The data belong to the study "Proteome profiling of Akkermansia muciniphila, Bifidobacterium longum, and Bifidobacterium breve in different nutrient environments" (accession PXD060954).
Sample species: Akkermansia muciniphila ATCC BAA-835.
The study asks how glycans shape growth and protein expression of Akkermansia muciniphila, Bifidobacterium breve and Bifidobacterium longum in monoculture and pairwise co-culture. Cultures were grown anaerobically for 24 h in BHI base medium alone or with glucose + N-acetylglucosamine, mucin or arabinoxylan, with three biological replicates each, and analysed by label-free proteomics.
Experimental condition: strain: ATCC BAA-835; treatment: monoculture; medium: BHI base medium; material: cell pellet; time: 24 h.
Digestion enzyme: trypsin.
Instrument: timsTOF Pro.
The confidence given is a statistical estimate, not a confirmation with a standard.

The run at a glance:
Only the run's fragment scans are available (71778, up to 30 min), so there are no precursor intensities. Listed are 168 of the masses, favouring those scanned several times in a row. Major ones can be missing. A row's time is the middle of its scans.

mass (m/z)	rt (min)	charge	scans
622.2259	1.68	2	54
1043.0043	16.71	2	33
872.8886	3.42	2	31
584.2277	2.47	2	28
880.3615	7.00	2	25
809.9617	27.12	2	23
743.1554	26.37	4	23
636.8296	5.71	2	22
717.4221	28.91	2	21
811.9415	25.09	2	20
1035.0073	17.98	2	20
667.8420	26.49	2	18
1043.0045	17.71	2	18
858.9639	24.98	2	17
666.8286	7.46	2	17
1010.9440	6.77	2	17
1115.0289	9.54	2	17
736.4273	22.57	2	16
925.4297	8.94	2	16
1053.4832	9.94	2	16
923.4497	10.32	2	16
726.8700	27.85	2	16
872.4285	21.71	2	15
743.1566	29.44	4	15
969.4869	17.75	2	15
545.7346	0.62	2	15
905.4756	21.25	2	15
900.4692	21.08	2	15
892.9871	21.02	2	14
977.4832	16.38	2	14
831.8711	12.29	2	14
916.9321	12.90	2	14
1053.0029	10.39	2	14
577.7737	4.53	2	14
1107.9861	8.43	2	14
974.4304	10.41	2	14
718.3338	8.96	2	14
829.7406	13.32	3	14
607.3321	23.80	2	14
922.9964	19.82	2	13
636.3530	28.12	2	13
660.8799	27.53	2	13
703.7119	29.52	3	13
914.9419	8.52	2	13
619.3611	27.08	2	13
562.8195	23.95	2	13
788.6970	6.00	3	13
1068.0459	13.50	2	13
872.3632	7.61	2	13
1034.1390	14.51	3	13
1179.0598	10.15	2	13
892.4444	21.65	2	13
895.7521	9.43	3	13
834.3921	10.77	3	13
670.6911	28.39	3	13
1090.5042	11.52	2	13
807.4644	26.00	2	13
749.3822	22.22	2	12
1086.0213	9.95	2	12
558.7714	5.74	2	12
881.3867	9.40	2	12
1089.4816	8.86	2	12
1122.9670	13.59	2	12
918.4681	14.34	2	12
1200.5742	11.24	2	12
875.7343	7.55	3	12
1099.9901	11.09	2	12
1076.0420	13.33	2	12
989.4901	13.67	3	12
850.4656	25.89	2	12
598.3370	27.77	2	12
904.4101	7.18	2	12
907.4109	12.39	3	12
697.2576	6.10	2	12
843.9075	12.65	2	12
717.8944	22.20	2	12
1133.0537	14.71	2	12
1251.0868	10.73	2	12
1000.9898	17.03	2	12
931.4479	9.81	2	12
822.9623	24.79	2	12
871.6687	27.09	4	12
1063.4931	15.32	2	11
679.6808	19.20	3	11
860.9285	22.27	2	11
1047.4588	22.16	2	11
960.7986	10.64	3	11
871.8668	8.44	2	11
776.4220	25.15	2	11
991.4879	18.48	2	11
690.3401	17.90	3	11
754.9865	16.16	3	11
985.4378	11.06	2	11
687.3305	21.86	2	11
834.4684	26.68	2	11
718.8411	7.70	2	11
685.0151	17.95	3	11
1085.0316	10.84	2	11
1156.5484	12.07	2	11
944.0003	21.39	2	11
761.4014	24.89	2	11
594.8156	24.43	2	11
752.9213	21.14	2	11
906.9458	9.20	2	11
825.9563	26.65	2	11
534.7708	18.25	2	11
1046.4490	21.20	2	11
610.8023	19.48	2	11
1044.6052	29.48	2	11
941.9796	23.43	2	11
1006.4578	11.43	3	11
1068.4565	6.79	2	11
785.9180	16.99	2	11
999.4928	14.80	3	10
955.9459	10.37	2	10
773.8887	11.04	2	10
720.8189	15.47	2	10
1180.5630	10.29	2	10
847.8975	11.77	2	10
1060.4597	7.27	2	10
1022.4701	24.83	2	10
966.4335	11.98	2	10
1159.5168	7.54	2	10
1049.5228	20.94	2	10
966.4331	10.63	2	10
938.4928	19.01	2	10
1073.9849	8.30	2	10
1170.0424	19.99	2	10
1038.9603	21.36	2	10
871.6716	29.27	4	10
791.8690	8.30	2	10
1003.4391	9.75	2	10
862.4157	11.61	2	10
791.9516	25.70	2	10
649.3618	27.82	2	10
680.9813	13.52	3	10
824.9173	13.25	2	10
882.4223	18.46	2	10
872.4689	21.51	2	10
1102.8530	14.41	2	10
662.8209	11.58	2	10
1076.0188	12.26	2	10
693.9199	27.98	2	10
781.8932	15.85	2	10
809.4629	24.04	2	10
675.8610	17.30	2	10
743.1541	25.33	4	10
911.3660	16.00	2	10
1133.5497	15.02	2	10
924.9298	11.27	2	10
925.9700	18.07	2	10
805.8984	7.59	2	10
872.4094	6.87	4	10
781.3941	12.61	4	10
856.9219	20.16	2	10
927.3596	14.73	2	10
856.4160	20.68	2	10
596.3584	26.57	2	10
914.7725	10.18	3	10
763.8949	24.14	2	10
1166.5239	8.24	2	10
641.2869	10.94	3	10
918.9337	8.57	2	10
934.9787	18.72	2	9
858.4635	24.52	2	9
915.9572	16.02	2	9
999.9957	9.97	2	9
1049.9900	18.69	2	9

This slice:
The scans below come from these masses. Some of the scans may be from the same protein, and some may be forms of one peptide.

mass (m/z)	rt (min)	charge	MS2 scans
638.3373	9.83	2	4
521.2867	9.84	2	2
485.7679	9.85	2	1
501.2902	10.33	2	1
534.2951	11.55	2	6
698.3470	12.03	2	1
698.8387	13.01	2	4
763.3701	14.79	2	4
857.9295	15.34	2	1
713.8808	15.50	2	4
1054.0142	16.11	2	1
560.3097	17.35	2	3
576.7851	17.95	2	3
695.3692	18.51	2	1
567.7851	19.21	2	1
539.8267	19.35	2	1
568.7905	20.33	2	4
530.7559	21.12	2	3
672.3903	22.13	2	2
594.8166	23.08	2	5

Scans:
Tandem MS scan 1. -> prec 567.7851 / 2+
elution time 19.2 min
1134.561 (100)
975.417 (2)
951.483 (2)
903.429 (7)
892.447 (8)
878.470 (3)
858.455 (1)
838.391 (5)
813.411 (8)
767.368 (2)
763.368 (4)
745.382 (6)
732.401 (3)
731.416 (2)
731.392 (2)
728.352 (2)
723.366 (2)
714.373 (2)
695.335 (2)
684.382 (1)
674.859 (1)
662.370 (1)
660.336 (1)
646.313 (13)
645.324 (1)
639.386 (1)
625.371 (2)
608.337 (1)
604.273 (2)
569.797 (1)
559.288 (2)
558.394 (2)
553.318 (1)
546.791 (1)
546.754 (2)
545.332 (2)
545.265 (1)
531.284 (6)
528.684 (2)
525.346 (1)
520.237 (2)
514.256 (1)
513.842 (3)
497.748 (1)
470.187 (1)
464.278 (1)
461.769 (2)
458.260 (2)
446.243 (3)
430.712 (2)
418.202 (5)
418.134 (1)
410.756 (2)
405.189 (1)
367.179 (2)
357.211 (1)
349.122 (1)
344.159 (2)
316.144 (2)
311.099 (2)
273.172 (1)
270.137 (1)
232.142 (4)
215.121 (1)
Identified fragments: no assignments
Sequences that fit: unknown

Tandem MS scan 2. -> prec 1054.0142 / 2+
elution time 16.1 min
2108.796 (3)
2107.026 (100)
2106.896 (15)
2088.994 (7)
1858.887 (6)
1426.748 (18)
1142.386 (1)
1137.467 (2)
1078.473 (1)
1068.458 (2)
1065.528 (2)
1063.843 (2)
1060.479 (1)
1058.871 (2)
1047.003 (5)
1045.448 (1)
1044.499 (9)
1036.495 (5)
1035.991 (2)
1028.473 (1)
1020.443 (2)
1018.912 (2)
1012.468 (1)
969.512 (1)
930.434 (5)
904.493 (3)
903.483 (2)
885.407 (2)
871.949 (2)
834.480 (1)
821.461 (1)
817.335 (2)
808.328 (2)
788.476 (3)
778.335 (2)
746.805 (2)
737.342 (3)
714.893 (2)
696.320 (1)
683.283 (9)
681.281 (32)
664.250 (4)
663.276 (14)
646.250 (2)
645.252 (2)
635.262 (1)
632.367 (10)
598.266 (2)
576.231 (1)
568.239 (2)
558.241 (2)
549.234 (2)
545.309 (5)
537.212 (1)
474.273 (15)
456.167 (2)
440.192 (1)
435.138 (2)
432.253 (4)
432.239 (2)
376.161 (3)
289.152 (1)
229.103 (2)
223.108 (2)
Identified fragments: 432.253 -> y4 | 632.367 -> y6 +TV | 903.483 -> y9 +DGV | 1426.748 -> y14 | 681.281 -> b7 | 778.335 -> b8 +P | 549.234 -> b6-H2O | 663.276 -> b7-H2O | 664.250 -> b7-NH3 | 2107.026 -> precursor
Sequences that fit: {"AASYSSNPPTEVDGVTVSGIR": "85%"}
Protein: Phosphoglucomutase/phosphomannomutase alpha/beta/alpha domain I (Amuc_0155, B2ULV5)

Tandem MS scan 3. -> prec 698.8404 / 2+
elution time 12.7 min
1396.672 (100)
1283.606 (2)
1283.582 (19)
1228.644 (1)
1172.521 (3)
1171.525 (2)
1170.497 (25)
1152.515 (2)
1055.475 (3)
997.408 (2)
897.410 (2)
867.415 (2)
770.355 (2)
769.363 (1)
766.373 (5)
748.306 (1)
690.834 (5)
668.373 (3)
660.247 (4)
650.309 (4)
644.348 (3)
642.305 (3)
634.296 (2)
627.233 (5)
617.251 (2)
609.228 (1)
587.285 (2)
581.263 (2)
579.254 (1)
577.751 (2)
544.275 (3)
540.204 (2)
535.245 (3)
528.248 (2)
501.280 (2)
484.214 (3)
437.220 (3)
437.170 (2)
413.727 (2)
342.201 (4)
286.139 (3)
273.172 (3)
Identified fragments: 544.275 -> y4 | 897.410 -> y7 +EHS | 1055.475 -> y9 +GT | 528.248 -> y9++ | 1170.497 -> y10 +N(deam) | 1283.582 -> y11 +L | 642.305 -> y11++ | 342.201 -> b3 +LLN(deam) | 766.373 -> b7 | 1396.672 -> precursor | 286.139 -> internal-LN(deam)G
Sequences that fit: {"LLN(deam)GTEHSFYSK": "99%"}
Protein: Glycerol-3-phosphate acyltransferase (plsY, B2UQ95)

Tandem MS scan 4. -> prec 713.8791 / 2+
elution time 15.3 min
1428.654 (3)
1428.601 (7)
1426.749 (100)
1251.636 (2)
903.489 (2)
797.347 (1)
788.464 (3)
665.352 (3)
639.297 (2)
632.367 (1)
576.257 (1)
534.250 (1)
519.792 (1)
Identified fragments: 632.367 -> y6 | 788.464 -> y8 +GV | 903.489 -> y9 +D | 665.352 -> y13++ | 639.297 -> b6 | 1426.749 -> precursor
Sequences that fit: {"PPTEVDGVTVSGIR": "90%"}
Protein: Phosphoglucomutase/phosphomannomutase alpha/beta/alpha domain I (Amuc_0155, B2ULV5)

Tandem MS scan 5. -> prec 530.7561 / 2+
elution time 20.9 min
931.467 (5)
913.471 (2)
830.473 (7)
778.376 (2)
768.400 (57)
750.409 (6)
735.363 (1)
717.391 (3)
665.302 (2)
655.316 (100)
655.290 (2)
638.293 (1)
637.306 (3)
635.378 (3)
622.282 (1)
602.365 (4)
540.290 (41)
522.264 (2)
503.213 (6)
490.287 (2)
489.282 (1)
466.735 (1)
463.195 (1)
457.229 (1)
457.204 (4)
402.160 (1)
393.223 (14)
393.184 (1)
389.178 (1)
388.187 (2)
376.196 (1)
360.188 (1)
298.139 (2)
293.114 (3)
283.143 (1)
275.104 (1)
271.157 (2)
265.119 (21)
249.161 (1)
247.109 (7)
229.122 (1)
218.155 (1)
Identified fragments: 393.223 -> y3 +FAR | 540.290 -> y4 +F | 655.316 -> y5 +D | 768.400 -> y6 +L | 931.467 -> y7 +Y | 293.114 -> b2 +EY | 376.196 -> y3-NH3 | 637.306 -> y5-H2O | 638.293 -> y5-NH3 | 457.229 -> y7-H2O++ | 275.104 -> b2-H2O | 388.187 -> b3-H2O | 503.213 -> b4-H2O | 265.119 -> a2
Sequences that fit: {"EYLDFFAR": "99%"}
Protein: ABC transporter related (Amuc_1168, B2URA8)

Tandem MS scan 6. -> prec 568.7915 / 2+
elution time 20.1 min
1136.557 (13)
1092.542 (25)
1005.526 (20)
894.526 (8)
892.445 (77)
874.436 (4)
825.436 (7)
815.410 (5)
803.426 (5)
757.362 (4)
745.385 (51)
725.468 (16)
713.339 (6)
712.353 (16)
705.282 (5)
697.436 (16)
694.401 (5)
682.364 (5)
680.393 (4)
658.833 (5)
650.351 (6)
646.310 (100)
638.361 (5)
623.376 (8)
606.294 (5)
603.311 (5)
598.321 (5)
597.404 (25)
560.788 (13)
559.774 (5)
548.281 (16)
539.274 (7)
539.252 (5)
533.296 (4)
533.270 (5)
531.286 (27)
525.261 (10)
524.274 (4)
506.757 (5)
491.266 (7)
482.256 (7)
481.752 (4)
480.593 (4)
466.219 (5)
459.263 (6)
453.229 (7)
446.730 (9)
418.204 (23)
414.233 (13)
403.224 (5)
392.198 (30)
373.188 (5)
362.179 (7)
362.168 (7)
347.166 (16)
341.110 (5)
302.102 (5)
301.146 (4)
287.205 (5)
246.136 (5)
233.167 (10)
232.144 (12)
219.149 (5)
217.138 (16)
Identified fragments: 232.144 -> y2 +GR | 347.166 -> y3 +D | 418.204 -> y4 +A | 531.286 -> y5 +L | 646.310 -> y6 +D | 745.385 -> y7 +V | 892.445 -> y8 +F | 446.730 -> y8++ | 1005.526 -> y9 +I | 392.198 -> b3 +MIF | 491.266 -> b4 +V | 606.294 -> b5 +D | 874.436 -> y8-H2O | 217.138 -> a2 | 362.168 -> internal-FVD
Sequences that fit: {"MIFVDLADGR": "99%"}
Protein: Phosphoglucomutase/phosphomannomutase alpha/beta/alpha domain I (Amuc_0155, B2ULV5)

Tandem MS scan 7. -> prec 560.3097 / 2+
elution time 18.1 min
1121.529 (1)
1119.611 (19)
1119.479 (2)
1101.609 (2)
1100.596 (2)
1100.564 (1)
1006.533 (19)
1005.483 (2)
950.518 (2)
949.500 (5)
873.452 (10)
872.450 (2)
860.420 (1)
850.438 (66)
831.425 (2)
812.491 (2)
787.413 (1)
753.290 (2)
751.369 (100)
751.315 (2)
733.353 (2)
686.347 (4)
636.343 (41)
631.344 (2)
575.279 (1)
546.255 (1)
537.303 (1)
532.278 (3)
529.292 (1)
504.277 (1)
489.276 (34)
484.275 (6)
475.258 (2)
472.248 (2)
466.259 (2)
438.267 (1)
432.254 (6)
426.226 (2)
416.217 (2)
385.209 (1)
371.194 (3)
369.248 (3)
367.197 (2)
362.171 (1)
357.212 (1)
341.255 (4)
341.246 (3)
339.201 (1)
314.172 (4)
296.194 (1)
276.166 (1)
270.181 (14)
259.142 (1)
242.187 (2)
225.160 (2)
Identified fragments: 276.166 -> y2 +TR | 432.254 -> y4 +GV | 489.276 -> y5 +G | 636.343 -> y6 +F | 751.369 -> y7 +D | 850.438 -> y8 +V | 949.500 -> y9 +V | 475.258 -> y9++ | 1006.533 -> y10 +G | 270.181 -> b3 +LGV | 369.248 -> b4 +V | 484.275 -> b5 +D | 631.344 -> b6 +F | 259.142 -> y2-NH3 | 472.248 -> y5-NH3 | 733.353 -> y7-H2O | 466.259 -> b5-H2O | 242.187 -> a3 | 341.255 -> a4 | 1119.611 -> precursor | 314.172 -> internal-VVD | 362.171 -> internal-VDF
Sequences that fit: {"LGVVDFGGVTR": "99%"}
Protein: Hydrogenase assembly chaperone hypC/hupF (Amuc_1400, B2UKV1)

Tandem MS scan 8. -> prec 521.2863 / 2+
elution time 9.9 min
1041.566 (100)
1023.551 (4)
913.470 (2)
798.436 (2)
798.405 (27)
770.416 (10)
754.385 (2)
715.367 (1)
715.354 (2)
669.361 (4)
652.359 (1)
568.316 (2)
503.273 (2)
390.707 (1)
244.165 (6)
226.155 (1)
Identified fragments: 244.165 -> y2 +PK | 715.367 -> y7 | 568.316 -> b6 | 669.361 -> b7 +T | 798.405 -> b8 +E | 226.155 -> y2-H2O | 390.707 -> b8-H2O++ | 770.416 -> a8 | 1041.566 -> precursor
Sequences that fit: {"AVRPSGTEPK": "90%"}
Protein: Phosphoglucomutase/phosphomannomutase alpha/beta/alpha domain I (Amuc_0155, B2ULV5)

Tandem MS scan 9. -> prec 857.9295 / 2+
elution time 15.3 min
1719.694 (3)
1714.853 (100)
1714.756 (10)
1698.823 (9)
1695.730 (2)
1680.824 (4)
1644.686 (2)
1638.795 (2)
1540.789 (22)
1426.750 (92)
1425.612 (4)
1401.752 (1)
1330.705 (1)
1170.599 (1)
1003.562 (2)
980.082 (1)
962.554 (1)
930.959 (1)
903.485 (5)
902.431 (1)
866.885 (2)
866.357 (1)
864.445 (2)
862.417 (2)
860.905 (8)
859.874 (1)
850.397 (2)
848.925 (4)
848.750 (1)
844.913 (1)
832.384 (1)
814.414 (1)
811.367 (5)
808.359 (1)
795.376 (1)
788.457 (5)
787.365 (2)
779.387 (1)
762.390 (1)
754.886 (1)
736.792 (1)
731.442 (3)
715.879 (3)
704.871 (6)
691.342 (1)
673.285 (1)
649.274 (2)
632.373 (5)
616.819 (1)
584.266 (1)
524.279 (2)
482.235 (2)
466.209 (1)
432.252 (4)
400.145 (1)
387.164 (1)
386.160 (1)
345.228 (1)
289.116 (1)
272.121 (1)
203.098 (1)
Against scan 4, this peptide measures about 288.10 Da heavier. The peaks in common include that scan's y6, y8 and y9.
Identified fragments: 345.228 -> y3 +GIR | 432.252 -> y4 +S | 632.373 -> y6 +TV | 731.442 -> y7 +V | 788.457 -> y8 +G | 903.485 -> y9 +D | 616.819 -> y12++ +TEV | 1426.750 -> y14 +PP | 1540.789 -> y15 +N | 814.414 -> y16++ +S | 289.116 -> b3 +SSN | 386.160 -> b4 +P | 584.266 -> b6 +PT | 704.871 -> y14-H2O++ | 762.390 -> y15-NH3++ | 848.925 -> precursor-H2O++ | 1714.853 -> precursor | 272.121 -> internal-VDG
Sequences that fit: {"SSNPPTEVDGVTVSGIR": "99%"}
Protein: Phosphoglucomutase/phosphomannomutase alpha/beta/alpha domain I (Amuc_0155, B2ULV5)

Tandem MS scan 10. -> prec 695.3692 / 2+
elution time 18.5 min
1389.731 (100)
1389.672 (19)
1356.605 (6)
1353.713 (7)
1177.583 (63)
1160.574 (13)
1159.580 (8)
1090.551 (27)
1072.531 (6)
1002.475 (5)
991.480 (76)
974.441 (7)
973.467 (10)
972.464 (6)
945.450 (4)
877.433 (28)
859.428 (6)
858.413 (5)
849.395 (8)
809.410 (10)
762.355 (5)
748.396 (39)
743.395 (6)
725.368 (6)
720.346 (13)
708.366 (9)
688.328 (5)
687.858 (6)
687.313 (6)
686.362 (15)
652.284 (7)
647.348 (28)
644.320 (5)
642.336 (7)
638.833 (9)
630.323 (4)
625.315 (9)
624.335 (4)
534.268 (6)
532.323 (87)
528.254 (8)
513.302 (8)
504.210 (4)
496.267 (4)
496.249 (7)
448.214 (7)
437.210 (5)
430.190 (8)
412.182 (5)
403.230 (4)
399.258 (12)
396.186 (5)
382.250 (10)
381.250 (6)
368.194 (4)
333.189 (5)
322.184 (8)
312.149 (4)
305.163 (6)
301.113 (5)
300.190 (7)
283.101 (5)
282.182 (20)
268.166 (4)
Identified fragments: 322.184 -> y2 +FR | 532.323 -> y4 +PL | 647.348 -> y5 +D | 748.396 -> y6 +T | 877.433 -> y7 +E | 991.480 -> y8 +N | 496.249 -> y8++ | 1090.551 -> y9 +V | 1177.583 -> y10 +S | 638.833 -> y11++ +V | 300.190 -> b3 +IVS | 399.258 -> b4 +V | 513.302 -> b5 +N | 642.336 -> b6 +E | 743.395 -> b7 +T | 858.413 -> b8 +D | 305.163 -> y2-NH3 | 630.323 -> y5-NH3 | 859.428 -> y7-H2O | 973.467 -> y8-H2O | 974.441 -> y8-NH3 | 1072.531 -> y9-H2O | 1159.580 -> y10-H2O | 282.182 -> b3-H2O | 381.250 -> b4-H2O | 496.267 -> b5-NH3 | 624.335 -> b6-H2O | 625.315 -> b6-NH3 | 686.362 -> precursor-H2O++ | 1389.731 -> precursor | 430.190 -> internal-SVNE
Sequences that fit: {"IVSVNETDPLFR": "99%"}
Protein: Hydrogenase assembly chaperone hypC/hupF (Amuc_1400, B2UKV1)
Apparently also in the isolation window: EGNLQEWMIDR (2+), giving 301.113 -> b3 | 403.230 -> y3 | 534.268 -> y4 | 720.346 -> y5 | 849.395 -> y6

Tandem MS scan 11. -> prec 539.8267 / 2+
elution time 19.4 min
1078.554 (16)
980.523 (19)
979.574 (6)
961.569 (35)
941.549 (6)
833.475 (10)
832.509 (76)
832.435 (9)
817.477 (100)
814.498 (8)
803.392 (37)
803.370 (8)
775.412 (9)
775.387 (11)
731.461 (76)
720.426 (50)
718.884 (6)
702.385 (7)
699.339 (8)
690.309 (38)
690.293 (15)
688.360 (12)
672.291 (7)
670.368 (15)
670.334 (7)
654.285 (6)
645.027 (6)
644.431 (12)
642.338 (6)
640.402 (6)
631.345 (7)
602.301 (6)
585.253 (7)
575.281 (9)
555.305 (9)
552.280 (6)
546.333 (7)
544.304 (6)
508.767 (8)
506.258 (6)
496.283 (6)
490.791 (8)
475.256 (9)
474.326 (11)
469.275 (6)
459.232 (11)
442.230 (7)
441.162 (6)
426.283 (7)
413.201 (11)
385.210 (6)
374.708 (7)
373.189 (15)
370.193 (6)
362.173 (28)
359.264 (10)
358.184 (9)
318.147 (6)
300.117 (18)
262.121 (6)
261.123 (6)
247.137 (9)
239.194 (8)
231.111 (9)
Identified fragments: 474.326 -> y4 | 644.431 -> y6 +GI | 731.461 -> y7 +S | 832.509 -> y8 +T | 979.574 -> y9 +F | 814.498 -> y8-H2O | 961.569 -> y9-H2O | 688.360 -> b7-H2O
Sequences that fit: {"VFTSGITILK": "99%"}
Protein: ABC transporter related (Amuc_0358, B2UMZ1)
Apparently also in the isolation window: DFKPSDLPPYTLVK (3+), giving 359.264 -> y3 | 575.281 -> b5 | 690.309 -> b6 | 720.426 -> y6 | 803.392 -> b7 | 817.477 -> y7

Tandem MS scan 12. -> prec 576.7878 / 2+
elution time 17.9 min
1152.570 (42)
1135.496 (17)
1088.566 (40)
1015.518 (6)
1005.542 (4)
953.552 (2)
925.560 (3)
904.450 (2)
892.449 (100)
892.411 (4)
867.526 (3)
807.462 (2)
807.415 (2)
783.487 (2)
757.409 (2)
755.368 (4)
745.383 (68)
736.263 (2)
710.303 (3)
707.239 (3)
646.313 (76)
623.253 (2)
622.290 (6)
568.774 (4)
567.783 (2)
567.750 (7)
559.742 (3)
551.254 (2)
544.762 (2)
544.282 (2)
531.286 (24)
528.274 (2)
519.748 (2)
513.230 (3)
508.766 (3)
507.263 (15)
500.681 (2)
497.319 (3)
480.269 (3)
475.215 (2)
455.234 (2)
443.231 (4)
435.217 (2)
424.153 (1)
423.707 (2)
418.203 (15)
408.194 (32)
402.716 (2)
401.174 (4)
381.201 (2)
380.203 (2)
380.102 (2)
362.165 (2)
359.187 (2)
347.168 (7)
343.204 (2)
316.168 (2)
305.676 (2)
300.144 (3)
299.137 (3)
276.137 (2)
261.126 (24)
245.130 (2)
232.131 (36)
Relative to scan 6, this peptide measures about 15.99 Da heavier. Recurring here: that scan's y3, y4, y5, y6, y7, y8 and y9. Moved by the same mass: that scan's b3 to 408.194, b4 to 507.263, b5 to 622.290.
Identified fragments: 347.168 -> y3 +DGR | 418.203 -> y4 +A | 531.286 -> y5 +L | 646.313 -> y6 +D | 745.383 -> y7 +V | 892.449 -> y8 +F | 1005.542 -> y9 +I | 261.126 -> b2 +M(ox)I | 408.194 -> b3 +F | 507.263 -> b4 +V | 622.290 -> b5 +D | 401.174 -> y4-NH3 | 380.203 -> a3 | 567.783 -> precursor-H2O++ | 1152.570 -> precursor
Sequences that fit: {"M(ox)IFVDLADGR": "99%"}
Protein: Phosphoglucomutase/phosphomannomutase alpha/beta/alpha domain I (Amuc_0155, B2ULV5)

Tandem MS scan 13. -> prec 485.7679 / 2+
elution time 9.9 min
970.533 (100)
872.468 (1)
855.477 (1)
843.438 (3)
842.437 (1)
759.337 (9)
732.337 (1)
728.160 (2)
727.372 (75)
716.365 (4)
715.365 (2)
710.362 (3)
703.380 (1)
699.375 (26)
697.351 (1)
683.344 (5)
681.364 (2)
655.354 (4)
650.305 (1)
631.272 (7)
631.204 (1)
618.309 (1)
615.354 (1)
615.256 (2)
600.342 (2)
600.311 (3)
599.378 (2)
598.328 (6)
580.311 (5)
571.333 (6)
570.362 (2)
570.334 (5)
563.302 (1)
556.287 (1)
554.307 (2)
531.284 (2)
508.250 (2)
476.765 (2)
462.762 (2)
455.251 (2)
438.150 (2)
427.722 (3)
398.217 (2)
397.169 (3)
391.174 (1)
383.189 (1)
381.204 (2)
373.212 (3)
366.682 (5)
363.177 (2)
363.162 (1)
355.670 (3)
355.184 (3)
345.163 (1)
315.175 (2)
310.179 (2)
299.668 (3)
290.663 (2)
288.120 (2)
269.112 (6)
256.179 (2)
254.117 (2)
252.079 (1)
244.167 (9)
Relative to scan 8, this peptide measures about 71.04 Da lighter. Recurring here: scan 8's y2 and y7. Shifted by that mass: that scan's b7 to 598.328 (b6 here), b8 to 727.372 (b7 here).
Identified fragments: 244.167 -> y2 +PK | 373.212 -> y3 +E | 531.284 -> y5 +GT | 618.309 -> y6 +S | 715.365 -> y7 +P | 256.179 -> b2 +VR | 598.328 -> b6 | 299.668 -> b6++ | 727.372 -> b7 +E | 600.311 -> y6-H2O | 697.351 -> y7-H2O | 427.722 -> y8-NH3++ | 580.311 -> b6-H2O | 290.663 -> b6-H2O++ | 355.184 -> b7-H2O++ | 355.670 -> b7-NH3++ | 570.334 -> a6 | 476.765 -> precursor-H2O++ | 970.533 -> precursor | 288.120 -> internal-GTE | 398.217 -> internal-RPSG
Sequences that fit: {"VRPSGTEPK": "95%"}
Protein: Phosphoglucomutase/phosphomannomutase alpha/beta/alpha domain I (Amuc_0155, B2ULV5)

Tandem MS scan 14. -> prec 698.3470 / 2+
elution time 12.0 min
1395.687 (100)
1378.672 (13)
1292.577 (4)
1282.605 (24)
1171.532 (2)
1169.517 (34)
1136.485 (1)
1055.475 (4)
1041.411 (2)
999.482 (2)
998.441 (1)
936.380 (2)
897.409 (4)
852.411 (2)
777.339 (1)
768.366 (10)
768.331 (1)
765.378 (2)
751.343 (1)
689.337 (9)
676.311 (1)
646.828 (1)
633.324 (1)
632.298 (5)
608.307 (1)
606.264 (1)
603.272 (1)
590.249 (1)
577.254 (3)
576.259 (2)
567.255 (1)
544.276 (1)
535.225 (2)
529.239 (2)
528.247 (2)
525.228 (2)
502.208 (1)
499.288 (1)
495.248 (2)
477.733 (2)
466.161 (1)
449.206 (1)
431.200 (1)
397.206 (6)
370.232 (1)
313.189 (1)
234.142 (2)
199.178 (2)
Compared with scan 3, this peptide measures about 0.99 Da lighter. The peaks in common include scan 3's y4, y7, y9 and y9++. Shifted by that mass: that scan's b7 to 765.378, y10 to 1169.517, y11 to 1282.605.
Identified fragments: 234.142 -> y2 +SK | 397.206 -> y3 +Y | 544.276 -> y4 +F | 768.366 -> y6 +HS | 897.409 -> y7 +E | 449.206 -> y7++ | 998.441 -> y8 +T | 1055.475 -> y9 +G | 528.247 -> y9++ | 1169.517 -> y10 +N | 1282.605 -> y11 +L | 499.288 -> b5 | 765.378 -> b7 +EH | 852.411 -> b8 +S | 999.482 -> b9 +F | 751.343 -> y6-NH3 | 576.259 -> y10-H2O++ | 199.178 -> a2 | 689.337 -> precursor-H2O++ | 1395.687 -> precursor | 535.225 -> internal-HSFY
Sequences that fit: {"LLNGTEHSFYSK": "99%"}
Protein: Glycerol-3-phosphate acyltransferase (plsY, B2UQ95)

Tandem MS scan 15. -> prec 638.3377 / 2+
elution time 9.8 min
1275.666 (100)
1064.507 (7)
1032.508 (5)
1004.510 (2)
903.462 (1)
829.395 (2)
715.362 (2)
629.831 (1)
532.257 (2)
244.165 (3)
Against scan 8, this peptide measures about 234.10 Da heavier. The peaks in common include that scan's y2 and y7. Shifted by that mass: scan 8's b7 to 903.462 (b9 here), b8 to 1032.508 (b10 here).
Identified fragments: 244.165 -> y2 +PK | 715.362 -> y7 | 903.462 -> b9 | 1032.508 -> b10 +E | 1004.510 -> a10 | 629.831 -> precursor-NH3++ | 1275.666 -> precursor
Sequences that fit: {"SFAVRPSGTEPK": "90%"}
Protein: Phosphoglucomutase/phosphomannomutase alpha/beta/alpha domain I (Amuc_0155, B2ULV5)

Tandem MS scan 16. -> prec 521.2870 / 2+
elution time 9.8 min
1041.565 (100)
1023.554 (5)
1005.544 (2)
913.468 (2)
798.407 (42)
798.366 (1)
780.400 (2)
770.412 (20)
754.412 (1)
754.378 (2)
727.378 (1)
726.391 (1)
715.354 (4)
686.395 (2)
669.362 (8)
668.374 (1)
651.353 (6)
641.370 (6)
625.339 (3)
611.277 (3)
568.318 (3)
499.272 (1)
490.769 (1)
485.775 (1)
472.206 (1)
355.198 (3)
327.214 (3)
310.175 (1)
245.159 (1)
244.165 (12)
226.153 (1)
Same precursor as scan 8 and at about the same time. The peaks in common include that scan's b6, b7, b8, y2 and y7.
Identified fragments: 244.165 -> y2 +PK | 715.354 -> y7 | 485.775 -> y9++ +VR | 327.214 -> b3 +AVR | 568.318 -> b6 +PSG | 669.362 -> b7 +T | 798.407 -> b8 +E | 226.153 -> y2-H2O | 355.198 -> y3-H2O | 651.353 -> b7-H2O | 780.400 -> b8-H2O | 641.370 -> a7 | 770.412 -> a8 | 1041.565 -> precursor
Sequences that fit: {"AVRPSGTEPK": "99%"}
Protein: Phosphoglucomutase/phosphomannomutase alpha/beta/alpha domain I (Amuc_0155, B2ULV5)

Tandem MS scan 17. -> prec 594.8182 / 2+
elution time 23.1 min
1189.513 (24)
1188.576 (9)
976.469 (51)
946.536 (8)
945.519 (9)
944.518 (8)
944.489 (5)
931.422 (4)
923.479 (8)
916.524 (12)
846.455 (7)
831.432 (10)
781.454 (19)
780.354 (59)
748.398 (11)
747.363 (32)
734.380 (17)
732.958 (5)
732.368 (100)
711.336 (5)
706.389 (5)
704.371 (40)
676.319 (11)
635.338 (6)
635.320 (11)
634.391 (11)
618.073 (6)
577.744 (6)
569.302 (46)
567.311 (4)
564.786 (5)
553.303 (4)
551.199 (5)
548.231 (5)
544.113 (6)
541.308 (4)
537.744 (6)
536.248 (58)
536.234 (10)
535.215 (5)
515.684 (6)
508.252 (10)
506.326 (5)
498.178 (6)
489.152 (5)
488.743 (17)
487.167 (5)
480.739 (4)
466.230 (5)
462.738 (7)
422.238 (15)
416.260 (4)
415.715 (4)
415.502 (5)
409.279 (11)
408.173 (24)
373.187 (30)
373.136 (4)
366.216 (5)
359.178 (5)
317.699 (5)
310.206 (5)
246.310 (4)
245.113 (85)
Identified fragments: no assignments
Sequences that fit: unidentified

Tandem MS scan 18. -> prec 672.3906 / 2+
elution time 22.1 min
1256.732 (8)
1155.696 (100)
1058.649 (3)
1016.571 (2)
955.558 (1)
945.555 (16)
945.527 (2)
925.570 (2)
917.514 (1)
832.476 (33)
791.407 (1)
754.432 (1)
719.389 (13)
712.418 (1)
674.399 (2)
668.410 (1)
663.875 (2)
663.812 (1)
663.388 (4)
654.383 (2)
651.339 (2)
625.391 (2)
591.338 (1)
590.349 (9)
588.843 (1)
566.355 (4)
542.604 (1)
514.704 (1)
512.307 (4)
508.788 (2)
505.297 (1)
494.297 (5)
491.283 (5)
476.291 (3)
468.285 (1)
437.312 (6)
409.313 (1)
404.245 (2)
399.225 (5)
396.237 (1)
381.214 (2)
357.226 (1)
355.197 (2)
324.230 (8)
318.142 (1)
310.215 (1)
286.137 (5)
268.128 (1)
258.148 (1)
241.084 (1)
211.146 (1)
Identified fragments: 404.245 -> y4 | 491.283 -> y5 +S | 590.349 -> y6 +V | 719.389 -> y7 +E | 832.476 -> y8 +L | 945.555 -> y9 +L | 1058.649 -> y10 +L | 1155.696 -> y11 +P | 1256.732 -> y12 +T | 286.137 -> b3 +STP | 399.225 -> b4 +L | 512.307 -> b5 +L | 625.391 -> b6 +L | 754.432 -> b7 +E | 268.128 -> b3-H2O | 381.214 -> b4-H2O | 494.297 -> b5-H2O | 258.148 -> a3 | 663.388 -> precursor-H2O++ | 663.875 -> precursor-NH3++ | 324.230 -> internal-PLL | 437.312 -> internal-PLLL | 566.355 -> internal-PLLLE
Sequences that fit: {"STPLLLEVSGLSK": "99%"}
Protein: ABC transporter related (Amuc_1168, B2URA8)

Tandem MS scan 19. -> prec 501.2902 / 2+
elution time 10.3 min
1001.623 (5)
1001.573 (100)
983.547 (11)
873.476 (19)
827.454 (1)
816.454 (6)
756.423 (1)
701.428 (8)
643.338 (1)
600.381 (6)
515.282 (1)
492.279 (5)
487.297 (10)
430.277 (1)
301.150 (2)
Identified fragments: 430.277 -> y4 | 487.297 -> y5 +G | 600.381 -> y6 +L | 701.428 -> y7 +T | 816.454 -> y8 +D | 873.476 -> y9 +G | 301.150 -> b3 +KGD | 515.282 -> b5 +TL | 643.338 -> b7 +GA | 756.423 -> b8 +I | 827.454 -> b9 +A | 492.279 -> precursor-H2O++ | 1001.573 -> precursor
Sequences that fit: {"KGDTLGAIAR": "99%"}
Protein: Peptidoglycan-binding LysM (Amuc_0821, B2UQB9)

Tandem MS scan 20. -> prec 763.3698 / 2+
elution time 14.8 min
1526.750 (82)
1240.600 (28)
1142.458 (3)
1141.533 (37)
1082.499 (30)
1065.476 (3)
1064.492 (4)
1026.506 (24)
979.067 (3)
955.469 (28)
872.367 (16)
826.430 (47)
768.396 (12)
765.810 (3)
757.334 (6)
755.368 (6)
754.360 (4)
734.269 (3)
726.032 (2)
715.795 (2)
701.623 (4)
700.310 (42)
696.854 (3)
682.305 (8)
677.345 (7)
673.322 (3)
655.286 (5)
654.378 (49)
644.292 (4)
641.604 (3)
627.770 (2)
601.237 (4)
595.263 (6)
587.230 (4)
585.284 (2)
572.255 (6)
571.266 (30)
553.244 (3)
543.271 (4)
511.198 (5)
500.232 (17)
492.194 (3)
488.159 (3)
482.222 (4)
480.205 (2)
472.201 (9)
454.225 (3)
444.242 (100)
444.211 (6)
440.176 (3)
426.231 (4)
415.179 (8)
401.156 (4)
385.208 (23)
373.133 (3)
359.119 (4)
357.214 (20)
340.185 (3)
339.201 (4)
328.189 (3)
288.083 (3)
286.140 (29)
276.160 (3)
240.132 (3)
Identified fragments: 276.160 -> y2 +EK | 444.242 -> y4 +PA | 654.378 -> y6 +PI | 826.430 -> y8 +GD | 955.469 -> y9 +E | 1026.506 -> y10 +A | 1141.533 -> y11 +D | 1240.600 -> y12 +V | 677.345 -> y13++ +L | 286.140 -> b3 +GDL | 385.208 -> b4 +V | 500.232 -> b5 +D | 571.266 -> b6 +A | 700.310 -> b7 +E | 757.334 -> b8 +G | 872.367 -> b9 +D | 1082.499 -> b11 +PI | 426.231 -> y4-H2O | 482.222 -> b5-H2O | 682.305 -> b7-H2O | 1064.492 -> b11-H2O | 357.214 -> a4 | 543.271 -> a6 | 754.360 -> precursor-H2O++ | 373.133 -> internal-DAEG | 415.179 -> internal-VDAE
Sequences that fit: {"GDLVDAEGDPIPAEK": "99%"}
Protein: Phosphoglucomutase/phosphomannomutase alpha/beta/alpha domain I (Amuc_0155, B2ULV5)

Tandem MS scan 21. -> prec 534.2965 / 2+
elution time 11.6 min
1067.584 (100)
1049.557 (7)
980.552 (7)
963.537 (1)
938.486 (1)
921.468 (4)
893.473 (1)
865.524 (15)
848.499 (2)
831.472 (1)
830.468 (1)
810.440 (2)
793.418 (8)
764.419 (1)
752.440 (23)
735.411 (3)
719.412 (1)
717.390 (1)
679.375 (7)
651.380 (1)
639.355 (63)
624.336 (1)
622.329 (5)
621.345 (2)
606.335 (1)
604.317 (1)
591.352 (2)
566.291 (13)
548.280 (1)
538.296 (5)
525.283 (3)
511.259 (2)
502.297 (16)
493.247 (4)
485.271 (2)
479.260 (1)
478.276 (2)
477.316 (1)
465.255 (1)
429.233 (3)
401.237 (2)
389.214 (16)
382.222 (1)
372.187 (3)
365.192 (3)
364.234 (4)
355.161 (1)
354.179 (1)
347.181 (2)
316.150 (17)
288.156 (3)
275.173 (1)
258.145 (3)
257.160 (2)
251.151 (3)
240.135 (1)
Identified fragments: 275.173 -> y2 +QK | 389.214 -> y3 +N | 502.297 -> y4 +I | 639.355 -> y5 +H | 752.440 -> y6 +I | 865.524 -> y7 +L | 980.552 -> y8 +D | 316.150 -> b3 +SDL | 429.233 -> b4 +I | 566.291 -> b5 +H | 679.375 -> b6 +I | 793.418 -> b7 +N | 921.468 -> b8 +Q | 257.160 -> y2-H2O | 258.145 -> y2-NH3 | 372.187 -> y3-NH3 | 485.271 -> y4-NH3 | 622.329 -> y5-NH3 | 735.411 -> y6-NH3 | 848.499 -> y7-NH3 | 548.280 -> b5-H2O | 288.156 -> a3 | 401.237 -> a4 | 538.296 -> a5 | 651.380 -> a6 | 1067.584 -> precursor | 251.151 -> internal-IH | 364.234 -> internal-LIH | 365.192 -> internal-HIN | 477.316 -> internal-LIHI | 478.276 -> internal-IHIN | 479.260 -> internal-DLIH | 493.247 -> internal-HINQ
Sequences that fit: {"SDLIHINQK": "99%"}
Protein: Peptidoglycan-binding LysM (Amuc_0821, B2UQB9)

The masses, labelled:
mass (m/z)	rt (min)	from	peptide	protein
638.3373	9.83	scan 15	SFAVRPSGTEPK	Phosphoglucomutase/phosphomannomutase alpha/beta/alpha domain I (B2ULV5)
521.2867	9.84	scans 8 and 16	AVRPSGTEPK	Phosphoglucomutase/phosphomannomutase alpha/beta/alpha domain I (B2ULV5)
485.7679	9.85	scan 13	VRPSGTEPK	Phosphoglucomutase/phosphomannomutase alpha/beta/alpha domain I (B2ULV5)
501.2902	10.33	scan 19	KGDTLGAIAR	Peptidoglycan-binding LysM (B2UQB9)
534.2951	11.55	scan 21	SDLIHINQK	Peptidoglycan-binding LysM (B2UQB9)
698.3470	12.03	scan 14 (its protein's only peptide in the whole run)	LLNGTEHSFYSK	plsY (rests on one peptide)
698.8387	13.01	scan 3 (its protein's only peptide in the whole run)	LLN(deam)GTEHSFYSK	plsY (rests on one peptide)
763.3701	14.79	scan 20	GDLVDAEGDPIPAEK	Phosphoglucomutase/phosphomannomutase alpha/beta/alpha domain I (B2ULV5)
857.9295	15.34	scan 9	SSNPPTEVDGVTVSGIR	Phosphoglucomutase/phosphomannomutase alpha/beta/alpha domain I (B2ULV5)
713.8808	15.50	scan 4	PPTEVDGVTVSGIR	Phosphoglucomutase/phosphomannomutase alpha/beta/alpha domain I (B2ULV5)
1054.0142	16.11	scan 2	AASYSSNPPTEVDGVTVSGIR	Phosphoglucomutase/phosphomannomutase alpha/beta/alpha domain I (B2ULV5)
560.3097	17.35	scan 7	LGVVDFGGVTR	Hydrogenase assembly chaperone hypC/hupF (B2UKV1)
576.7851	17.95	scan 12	M(ox)IFVDLADGR	Phosphoglucomutase/phosphomannomutase alpha/beta/alpha domain I (B2ULV5)
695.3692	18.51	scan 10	IVSVNETDPLFR	Hydrogenase assembly chaperone hypC/hupF (B2UKV1)
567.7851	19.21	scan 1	unassigned	-
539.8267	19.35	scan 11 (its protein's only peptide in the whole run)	VFTSGITILK	ABC transporter related (B2UMZ1) (rests on one peptide)
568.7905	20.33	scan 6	MIFVDLADGR	Phosphoglucomutase/phosphomannomutase alpha/beta/alpha domain I (B2ULV5)
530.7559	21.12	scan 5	EYLDFFAR	ABC transporter related (B2URA8)
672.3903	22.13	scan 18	STPLLLEVSGLSK	ABC transporter related (B2URA8)
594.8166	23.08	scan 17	unassigned	-

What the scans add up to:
- Scans 2, 4, 6, 8, 9, 12, 13, 15, 16 and 20: 8 peptides of Phosphoglucomutase/phosphomannomutase alpha/beta/alpha domain I (Amuc_0155, B2ULV5). These scans cover residues 549-569 and 574-610 of its 651 residues.
- Scans 5 and 18: 2 peptides of ABC transporter related (Amuc_1168, B2URA8). These scans cover residues 2-14 and 98-105 of its 335 residues.
- Scans 7 and 10: 2 peptides of Hydrogenase assembly chaperone hypC/hupF (Amuc_1400, B2UKV1). These scans cover residues 9-31 of its 80 residues.
- Scans 19 and 21: 2 peptides of Peptidoglycan-binding LysM (Amuc_0821, B2UQB9). These scans cover residues 123-132 and 149-157 of its 164 residues.